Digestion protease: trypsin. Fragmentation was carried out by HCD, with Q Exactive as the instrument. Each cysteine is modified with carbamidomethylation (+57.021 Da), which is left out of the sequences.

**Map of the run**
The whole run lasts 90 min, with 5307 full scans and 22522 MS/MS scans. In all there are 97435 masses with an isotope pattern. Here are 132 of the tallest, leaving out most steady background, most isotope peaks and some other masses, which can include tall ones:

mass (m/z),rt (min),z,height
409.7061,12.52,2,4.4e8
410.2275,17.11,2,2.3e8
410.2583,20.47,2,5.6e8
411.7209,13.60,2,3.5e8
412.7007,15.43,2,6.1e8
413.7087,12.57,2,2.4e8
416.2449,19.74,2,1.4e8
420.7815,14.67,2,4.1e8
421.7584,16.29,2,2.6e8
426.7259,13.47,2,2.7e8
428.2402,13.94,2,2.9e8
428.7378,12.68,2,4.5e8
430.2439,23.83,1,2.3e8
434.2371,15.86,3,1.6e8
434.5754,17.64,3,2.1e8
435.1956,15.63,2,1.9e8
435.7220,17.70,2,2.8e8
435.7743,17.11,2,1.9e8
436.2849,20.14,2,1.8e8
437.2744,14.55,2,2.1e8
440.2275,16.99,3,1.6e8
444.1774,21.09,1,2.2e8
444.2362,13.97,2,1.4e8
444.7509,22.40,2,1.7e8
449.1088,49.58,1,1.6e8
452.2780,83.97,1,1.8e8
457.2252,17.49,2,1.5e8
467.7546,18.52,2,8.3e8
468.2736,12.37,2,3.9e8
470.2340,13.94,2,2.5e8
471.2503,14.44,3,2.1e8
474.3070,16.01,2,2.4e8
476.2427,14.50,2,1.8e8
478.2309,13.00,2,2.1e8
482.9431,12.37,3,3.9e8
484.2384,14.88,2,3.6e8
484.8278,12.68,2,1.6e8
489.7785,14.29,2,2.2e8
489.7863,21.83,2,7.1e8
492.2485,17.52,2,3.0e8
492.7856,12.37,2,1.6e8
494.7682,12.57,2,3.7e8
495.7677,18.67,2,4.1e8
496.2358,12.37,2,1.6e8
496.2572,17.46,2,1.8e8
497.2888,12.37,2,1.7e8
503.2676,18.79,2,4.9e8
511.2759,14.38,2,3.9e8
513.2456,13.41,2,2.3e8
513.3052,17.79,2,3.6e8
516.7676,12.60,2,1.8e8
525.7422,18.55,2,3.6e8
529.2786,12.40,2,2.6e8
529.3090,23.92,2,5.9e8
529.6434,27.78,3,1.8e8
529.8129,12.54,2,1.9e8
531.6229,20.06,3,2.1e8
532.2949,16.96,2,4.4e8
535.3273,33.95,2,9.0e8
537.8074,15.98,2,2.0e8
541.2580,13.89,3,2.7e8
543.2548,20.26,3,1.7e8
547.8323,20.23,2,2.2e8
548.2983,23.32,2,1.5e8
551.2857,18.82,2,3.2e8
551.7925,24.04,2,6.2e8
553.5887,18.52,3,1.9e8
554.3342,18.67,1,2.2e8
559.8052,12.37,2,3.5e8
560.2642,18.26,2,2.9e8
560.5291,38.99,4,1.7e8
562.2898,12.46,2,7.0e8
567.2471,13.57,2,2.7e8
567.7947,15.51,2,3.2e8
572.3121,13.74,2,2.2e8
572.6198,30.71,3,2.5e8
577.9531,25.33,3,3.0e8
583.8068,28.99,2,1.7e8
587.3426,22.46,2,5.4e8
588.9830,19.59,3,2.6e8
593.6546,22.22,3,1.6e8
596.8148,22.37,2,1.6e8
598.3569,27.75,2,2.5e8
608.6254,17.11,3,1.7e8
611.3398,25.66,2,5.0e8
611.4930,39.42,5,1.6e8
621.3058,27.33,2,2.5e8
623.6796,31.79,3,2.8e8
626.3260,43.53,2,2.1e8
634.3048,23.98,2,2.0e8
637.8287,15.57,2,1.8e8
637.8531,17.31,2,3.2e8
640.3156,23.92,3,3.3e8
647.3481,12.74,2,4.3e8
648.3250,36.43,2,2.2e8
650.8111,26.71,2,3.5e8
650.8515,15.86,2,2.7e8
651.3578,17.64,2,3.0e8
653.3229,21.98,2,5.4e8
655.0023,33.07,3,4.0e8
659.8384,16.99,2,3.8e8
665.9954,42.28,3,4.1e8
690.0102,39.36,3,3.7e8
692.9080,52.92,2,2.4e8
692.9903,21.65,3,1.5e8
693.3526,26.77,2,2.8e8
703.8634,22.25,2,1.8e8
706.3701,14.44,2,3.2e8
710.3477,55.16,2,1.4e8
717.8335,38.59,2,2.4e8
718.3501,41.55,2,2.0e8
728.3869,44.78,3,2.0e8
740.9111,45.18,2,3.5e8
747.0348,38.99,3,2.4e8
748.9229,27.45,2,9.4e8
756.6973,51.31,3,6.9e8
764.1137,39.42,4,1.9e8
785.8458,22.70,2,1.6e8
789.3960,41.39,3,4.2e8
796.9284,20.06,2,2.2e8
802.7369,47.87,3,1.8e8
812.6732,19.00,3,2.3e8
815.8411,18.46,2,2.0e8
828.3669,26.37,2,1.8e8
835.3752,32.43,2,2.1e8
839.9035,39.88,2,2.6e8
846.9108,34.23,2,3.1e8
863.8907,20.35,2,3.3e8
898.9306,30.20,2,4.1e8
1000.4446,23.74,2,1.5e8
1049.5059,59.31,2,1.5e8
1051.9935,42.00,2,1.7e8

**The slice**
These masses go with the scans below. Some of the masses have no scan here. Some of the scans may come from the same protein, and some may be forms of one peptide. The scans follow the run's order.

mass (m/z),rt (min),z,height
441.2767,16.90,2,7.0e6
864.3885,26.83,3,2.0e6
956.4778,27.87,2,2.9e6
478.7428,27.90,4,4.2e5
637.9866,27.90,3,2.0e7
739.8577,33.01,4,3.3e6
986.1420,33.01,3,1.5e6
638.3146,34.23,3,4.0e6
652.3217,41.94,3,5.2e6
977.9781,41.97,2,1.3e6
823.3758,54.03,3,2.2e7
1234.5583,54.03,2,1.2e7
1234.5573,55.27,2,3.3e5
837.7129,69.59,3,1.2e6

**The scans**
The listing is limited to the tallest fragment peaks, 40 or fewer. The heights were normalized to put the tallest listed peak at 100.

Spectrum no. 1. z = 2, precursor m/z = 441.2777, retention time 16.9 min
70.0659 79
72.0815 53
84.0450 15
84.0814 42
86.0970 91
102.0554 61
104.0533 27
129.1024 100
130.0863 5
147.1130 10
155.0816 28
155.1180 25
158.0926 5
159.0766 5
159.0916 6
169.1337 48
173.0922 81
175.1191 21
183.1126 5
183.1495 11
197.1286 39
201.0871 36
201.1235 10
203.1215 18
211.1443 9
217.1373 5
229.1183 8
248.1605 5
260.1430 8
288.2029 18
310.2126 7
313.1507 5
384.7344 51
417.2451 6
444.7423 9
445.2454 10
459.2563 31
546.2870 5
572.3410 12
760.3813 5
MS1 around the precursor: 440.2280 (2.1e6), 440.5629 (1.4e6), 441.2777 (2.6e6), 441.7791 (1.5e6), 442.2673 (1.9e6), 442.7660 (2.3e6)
Explained peaks:
Imm-P 70.0659
Imm-V 72.0815
Imm-K-NH3 84.0814
Imm-L/I 86.0970
y1-H2O 129.1024
y1-NH3 130.0863
y1 147.1130
a2 183.1495
b2 211.1443
y2 248.1605
b3 310.2126
PNT internal 313.1507
y7^2 384.7344
y4 459.2563
y5 572.3410
Call: IPVIPNTK
ID confidence: firm

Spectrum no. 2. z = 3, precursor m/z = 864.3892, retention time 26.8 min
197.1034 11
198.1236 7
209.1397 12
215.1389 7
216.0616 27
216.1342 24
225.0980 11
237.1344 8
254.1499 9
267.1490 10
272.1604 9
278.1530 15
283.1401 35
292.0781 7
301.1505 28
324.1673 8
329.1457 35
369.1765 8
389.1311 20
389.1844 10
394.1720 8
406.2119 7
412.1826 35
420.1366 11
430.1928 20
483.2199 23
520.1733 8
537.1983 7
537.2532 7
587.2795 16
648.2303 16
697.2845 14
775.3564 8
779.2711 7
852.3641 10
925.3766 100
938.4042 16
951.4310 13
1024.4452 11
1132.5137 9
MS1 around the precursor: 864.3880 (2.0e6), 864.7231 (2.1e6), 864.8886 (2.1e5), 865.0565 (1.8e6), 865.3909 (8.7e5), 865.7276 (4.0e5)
Explained peaks:
SH-CO internal 197.1034
SK-H2O internal 198.1236
HV-CO internal 209.1397
IT internal 215.1389
b2 216.0616
SK internal 216.1342
SH internal 225.0980
HV internal 237.1344
GIT-H2O internal 254.1499
GIT internal 272.1604
y2 278.1530
MC internal 292.0781
a3 301.1505
SHV internal 324.1673
b3 329.1457
PMC internal 389.1311
y3-NH3 389.1844
y3 406.2119
b4-H2O 412.1826
CMQ internal 420.1366
b4 430.1928
b5-H2O 483.2199
PMCM internal 520.1733
y4 537.2532
PMCMQ internal 648.2303
y5 697.2845
b15-H2O^2 775.3564
PMCMQM internal 779.2711
y7 925.3766
y16^2 938.4042
y8 1024.4452
Call: [Carbamyl]-DGITASKPEGTGWSHVPMCMQMK
ID confidence: tentative

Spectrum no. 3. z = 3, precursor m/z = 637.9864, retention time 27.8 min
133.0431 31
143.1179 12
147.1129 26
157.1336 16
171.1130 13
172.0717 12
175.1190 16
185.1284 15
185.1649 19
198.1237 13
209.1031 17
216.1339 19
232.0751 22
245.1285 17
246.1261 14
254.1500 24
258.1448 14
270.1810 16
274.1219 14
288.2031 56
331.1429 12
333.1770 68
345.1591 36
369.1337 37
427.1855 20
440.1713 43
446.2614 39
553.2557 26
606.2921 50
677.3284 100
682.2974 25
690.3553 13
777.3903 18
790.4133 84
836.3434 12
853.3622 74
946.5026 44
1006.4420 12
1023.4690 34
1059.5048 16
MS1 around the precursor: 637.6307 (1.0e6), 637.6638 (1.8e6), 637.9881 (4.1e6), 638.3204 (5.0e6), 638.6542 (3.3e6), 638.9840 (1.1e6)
Explained peaks:
a1 133.0431
GL-CO internal 143.1179
y1 147.1129
AL-CO internal 157.1336
GL internal 171.1130
NG internal 172.0717
AL internal 185.1284
AH internal 209.1031
b2 232.0751
CI-CO internal 246.1261
y2-H2O 258.1448
LGV internal 270.1810
CI internal 274.1219
CIG internal 331.1429
y3 333.1770
IAC internal 345.1591
b3 369.1337
b8^2 427.1855
b4 440.1713
y4 446.2614
b5 553.2557
y5 606.2921
y6 677.3284
b6 682.2974
y7 790.4133
b8-NH3 836.3434
b8 853.3622
y9 946.5026
b10-NH3 1006.4420
b10 1023.4690
Call: CAHALENGLGVIACIGEK
ID confidence: firm

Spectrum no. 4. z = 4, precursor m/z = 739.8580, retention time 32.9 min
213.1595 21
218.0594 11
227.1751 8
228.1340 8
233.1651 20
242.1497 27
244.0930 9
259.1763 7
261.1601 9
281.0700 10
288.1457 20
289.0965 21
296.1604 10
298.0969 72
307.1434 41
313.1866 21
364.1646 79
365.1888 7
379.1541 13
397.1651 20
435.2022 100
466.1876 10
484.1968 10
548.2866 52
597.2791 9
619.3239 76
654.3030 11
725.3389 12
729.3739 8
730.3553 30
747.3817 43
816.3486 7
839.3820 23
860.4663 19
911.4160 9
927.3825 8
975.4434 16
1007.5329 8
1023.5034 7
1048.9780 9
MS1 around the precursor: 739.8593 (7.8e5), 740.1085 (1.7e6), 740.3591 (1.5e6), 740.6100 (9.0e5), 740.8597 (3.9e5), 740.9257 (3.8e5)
Explained peaks:
GC internal 218.0594
NL internal 228.1340
FL-CO internal 233.1651
LQ internal 242.1497
DQ internal 244.0930
FL internal 261.1601
AGC internal 289.0965
b2 298.0969
y2 307.1434
LQA internal 313.1866
y3 364.1646
b3-H2O 379.1541
b3 397.1651
y4 435.2022
b4-H2O 466.1876
b4 484.1968
y5 548.2866
b5 597.2791
y6 619.3239
b6 654.3030
b7 725.3389
y7-NH3 730.3553
y7 747.3817
b8 839.3820
y8 860.4663
b18^2 911.4160
b19^2 975.4434
y9 1007.5329
b10 1023.5034
b20^2 1048.9780
Call: HCVSLGANLASVHSSADDQFLQAIAGCK
ID confidence: firm

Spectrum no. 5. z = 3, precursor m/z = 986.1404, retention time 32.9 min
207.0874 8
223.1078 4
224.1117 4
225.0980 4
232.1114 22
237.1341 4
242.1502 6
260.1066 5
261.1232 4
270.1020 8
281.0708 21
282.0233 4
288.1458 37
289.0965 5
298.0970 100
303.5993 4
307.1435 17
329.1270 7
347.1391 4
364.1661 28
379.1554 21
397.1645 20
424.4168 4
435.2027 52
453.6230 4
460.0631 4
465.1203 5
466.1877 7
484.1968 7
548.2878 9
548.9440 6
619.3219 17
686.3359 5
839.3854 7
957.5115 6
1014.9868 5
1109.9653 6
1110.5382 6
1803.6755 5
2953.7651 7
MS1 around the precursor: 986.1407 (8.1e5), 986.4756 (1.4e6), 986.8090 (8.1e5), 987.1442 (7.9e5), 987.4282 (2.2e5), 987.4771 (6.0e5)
The same neutral mass as scan 4, in a different charge state and at about the same time. The peaks in common include that scan's b3, b4, b8, y2, y3, y4, y5 and y6.
Explained peaks:
HS-H2O internal 207.0874
HS internal 225.0980
CV-CO internal 232.1114
VH internal 237.1341
LQ internal 242.1502
CV internal 260.1066
a2 270.1020
AGC internal 289.0965
b2 298.0970
y2 307.1435
y3-NH3 347.1391
y3 364.1661
b3-H2O 379.1554
b3 397.1645
y4 435.2027
b4-H2O 466.1877
b4 484.1968
y5 548.2878
y6 619.3219
b8 839.3854
b11 1110.5382
Call: HCVSLGANLASVHSSADDQFLQAIAGCK
ID confidence: good

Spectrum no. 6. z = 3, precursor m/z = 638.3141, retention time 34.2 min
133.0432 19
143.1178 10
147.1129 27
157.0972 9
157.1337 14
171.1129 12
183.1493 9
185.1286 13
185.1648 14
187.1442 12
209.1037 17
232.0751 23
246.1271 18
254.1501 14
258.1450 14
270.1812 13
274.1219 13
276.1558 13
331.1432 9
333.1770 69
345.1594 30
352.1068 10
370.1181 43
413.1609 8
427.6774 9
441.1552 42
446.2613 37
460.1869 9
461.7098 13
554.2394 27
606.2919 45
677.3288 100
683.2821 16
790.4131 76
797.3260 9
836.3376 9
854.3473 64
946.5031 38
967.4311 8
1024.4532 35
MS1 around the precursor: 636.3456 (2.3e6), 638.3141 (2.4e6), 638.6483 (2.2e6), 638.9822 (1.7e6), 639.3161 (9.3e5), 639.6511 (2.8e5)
Explained peaks: no ion series assigned
Call: unknown

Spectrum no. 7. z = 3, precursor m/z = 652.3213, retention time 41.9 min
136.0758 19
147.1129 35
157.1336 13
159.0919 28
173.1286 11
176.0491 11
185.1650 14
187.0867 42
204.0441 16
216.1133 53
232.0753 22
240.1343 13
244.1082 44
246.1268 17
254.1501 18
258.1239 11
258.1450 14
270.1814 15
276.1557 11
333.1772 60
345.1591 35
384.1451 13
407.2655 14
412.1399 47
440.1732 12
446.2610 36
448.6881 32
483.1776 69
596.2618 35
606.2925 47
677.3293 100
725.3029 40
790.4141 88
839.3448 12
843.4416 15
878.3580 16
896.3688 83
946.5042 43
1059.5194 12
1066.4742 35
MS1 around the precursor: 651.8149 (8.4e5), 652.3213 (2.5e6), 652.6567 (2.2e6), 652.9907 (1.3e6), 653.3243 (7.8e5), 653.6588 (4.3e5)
Against scan 3, the neutral mass is about 43.00 Da heavier. Shared peaks include scan 3's y1, y3, y4, y5, y6, y7 and y9. Shifted by that mass: that scan's b3 to 412.1399, b4 to 483.1776, b5 to 596.2618, b6 to 725.3029, b8 to 896.3688.
Explained peaks:
y1 147.1129
a1 176.0491
b1 204.0441
AC internal 232.0753
y2-H2O 258.1450
LGV internal 270.1814
y2 276.1557
y3 333.1772
IAC internal 345.1591
a3 384.1451
b3 412.1399
b8-NH3^2 440.1732
y4 446.2610
b8^2 448.6881
b4 483.1776
b5 596.2618
y5 606.2925
y6 677.3293
b6 725.3029
y7 790.4141
b7 839.3448
b8-H2O 878.3580
b8 896.3688
y9 946.5042
b10 1066.4742
Call: [Carbamyl]-CAHALENGLGVIACIGEK
ID confidence: good

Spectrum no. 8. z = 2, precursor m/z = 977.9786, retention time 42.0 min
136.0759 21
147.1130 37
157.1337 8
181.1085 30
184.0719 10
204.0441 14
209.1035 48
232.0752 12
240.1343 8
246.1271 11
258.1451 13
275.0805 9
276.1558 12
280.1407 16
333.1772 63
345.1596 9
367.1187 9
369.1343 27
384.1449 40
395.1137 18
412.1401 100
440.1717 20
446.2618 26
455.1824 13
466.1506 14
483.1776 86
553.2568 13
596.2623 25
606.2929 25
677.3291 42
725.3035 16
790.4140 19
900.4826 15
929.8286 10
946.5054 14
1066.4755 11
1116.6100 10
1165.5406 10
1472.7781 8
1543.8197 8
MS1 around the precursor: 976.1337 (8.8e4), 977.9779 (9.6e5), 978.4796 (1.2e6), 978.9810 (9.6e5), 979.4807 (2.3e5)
The same neutral mass as scan 7, at another charge and at about the same time. The peaks in common include scan 7's y1, y2, y3, y4, y5, y6, y7 and y9.
Explained peaks:
y1 147.1130
AH-CO internal 181.1085
b1 204.0441
AH internal 209.1035
AC internal 232.0752
y2-H2O 258.1451
b2 275.0805
y2 276.1558
AHA internal 280.1407
y3 333.1772
IAC internal 345.1596
a3 384.1449
b3 412.1401
y4 446.2618
a4 455.1824
b4 483.1776
b5 596.2623
y5 606.2929
y6 677.3291
b6 725.3035
y7 790.4140
y9 946.5054
b10 1066.4755
y11 1116.6100
b11 1165.5406
y14 1472.7781
y15 1543.8197
Call: [Carbamyl]-CAHALENGLGVIACIGEK
ID confidence: good

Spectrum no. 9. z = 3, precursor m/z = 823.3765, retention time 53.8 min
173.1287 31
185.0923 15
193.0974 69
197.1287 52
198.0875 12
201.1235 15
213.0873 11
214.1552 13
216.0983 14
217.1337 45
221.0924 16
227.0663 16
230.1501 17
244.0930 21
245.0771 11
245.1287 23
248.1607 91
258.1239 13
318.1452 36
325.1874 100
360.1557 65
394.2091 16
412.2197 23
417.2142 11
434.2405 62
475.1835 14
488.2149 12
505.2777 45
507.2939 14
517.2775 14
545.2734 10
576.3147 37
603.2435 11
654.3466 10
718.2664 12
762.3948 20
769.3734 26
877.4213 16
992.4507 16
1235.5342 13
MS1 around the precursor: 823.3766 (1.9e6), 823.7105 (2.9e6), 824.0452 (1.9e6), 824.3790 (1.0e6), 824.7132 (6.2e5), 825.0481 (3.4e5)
Explained peaks:
SI-CO internal 173.1287
DP-CO internal 185.0923
a2 193.0974
PV internal 197.1287
QS-H2O internal 198.0875
SI internal 201.1235
DP internal 213.0873
QS internal 216.0983
PF-CO internal 217.1337
b2 221.0924
ED-H2O internal 227.0663
y2-H2O 230.1501
DQ internal 244.0930
ED internal 245.0771
PF internal 245.1287
y2 248.1607
WA internal 258.1239
b3 318.1452
PVQ internal 325.1874
DPF internal 360.1557
PVQS internal 412.2197
b4 417.2142
y3 434.2405
DPFD internal 475.1835
y8-NH3^2 488.2149
y4 505.2777
a5 517.2775
b5 545.2734
y5 576.3147
PFDQD internal 603.2435
PVQSIE internal 654.3466
PFDQDD internal 718.2664
y6 762.3948
y7 877.4213
y8 992.4507
y10 1235.5342
Call: GYPVQSIEDPFDQDDWAAWTK
ID confidence: firm

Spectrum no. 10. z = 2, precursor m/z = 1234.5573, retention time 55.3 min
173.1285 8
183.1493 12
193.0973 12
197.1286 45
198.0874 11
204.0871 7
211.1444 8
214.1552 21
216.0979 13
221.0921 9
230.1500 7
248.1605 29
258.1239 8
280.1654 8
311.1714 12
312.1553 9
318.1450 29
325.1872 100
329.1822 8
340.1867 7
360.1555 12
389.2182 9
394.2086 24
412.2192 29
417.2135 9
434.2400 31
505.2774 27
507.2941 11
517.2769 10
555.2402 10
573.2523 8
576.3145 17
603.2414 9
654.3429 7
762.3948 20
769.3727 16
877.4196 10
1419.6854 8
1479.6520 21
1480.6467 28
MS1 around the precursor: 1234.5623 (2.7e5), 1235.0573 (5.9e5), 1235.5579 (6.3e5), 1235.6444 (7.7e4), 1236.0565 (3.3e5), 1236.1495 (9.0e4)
Same neutral mass as scan 9, at another charge. Recurring here: scan 9's b3, b4, y2, y3, y4, y5, y6 and y7.
Explained peaks:
a2 193.0973
b2 221.0921
y2-H2O 230.1500
y2 248.1605
QSI-H2O internal 311.1714
b3 318.1450
PVQ internal 325.1872
QSI internal 329.1822
DPF internal 360.1555
a4 389.2182
PVQS internal 412.2192
b4 417.2135
y3 434.2400
y4 505.2774
y5 576.3145
PFDQD internal 603.2414
PVQSIE internal 654.3429
y6 762.3948
y7 877.4196
y12 1479.6520
y12 isotope 1480.6467
Call: GYPVQSIEDPFDQDDWAAWTK
ID confidence: firm

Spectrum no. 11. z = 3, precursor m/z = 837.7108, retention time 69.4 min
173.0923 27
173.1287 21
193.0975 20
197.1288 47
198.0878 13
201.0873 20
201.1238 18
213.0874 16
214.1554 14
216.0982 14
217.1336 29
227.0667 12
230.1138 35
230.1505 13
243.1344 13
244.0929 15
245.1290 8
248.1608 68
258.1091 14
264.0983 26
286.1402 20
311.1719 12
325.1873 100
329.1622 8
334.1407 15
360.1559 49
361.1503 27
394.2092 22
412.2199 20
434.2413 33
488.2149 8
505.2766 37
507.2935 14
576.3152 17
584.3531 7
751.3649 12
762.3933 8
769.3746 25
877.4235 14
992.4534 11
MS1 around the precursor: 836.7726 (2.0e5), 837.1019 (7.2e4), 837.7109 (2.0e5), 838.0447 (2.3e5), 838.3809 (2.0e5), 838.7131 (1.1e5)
Explained peaks:
y2-H2O 230.1505
y2 248.1608
b2 264.0983
PVQ internal 325.1873
WAA internal 329.1622
DPF internal 360.1559
b3 361.1503
PVQS internal 412.2199
y3 434.2413
y8-NH3^2 488.2149
y4 505.2766
y5 576.3152
y6 762.3933
y7 877.4235
y8 992.4534
Call: [Carbamyl]-GYPVQSIEDPFDQDDWAAWTK
ID confidence: tentative

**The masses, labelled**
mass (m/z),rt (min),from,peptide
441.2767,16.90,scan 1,IPVIPNTK
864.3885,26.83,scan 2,[Carbamyl]-DGITASKPEGTGWSHVPMCMQMK (only a guess)
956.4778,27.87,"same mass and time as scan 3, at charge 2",CAHALENGLGVIACIGEK
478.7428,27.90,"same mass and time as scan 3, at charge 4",CAHALENGLGVIACIGEK
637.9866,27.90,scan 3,CAHALENGLGVIACIGEK
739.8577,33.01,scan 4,HCVSLGANLASVHSSADDQFLQAIAGCK
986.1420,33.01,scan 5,HCVSLGANLASVHSSADDQFLQAIAGCK
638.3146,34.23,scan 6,no label
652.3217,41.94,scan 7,[Carbamyl]-CAHALENGLGVIACIGEK
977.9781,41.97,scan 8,[Carbamyl]-CAHALENGLGVIACIGEK
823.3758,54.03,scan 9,GYPVQSIEDPFDQDDWAAWTK
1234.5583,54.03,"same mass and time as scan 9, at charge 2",GYPVQSIEDPFDQDDWAAWTK
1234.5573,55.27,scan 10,GYPVQSIEDPFDQDDWAAWTK
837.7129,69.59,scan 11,[Carbamyl]-GYPVQSIEDPFDQDDWAAWTK (only a guess)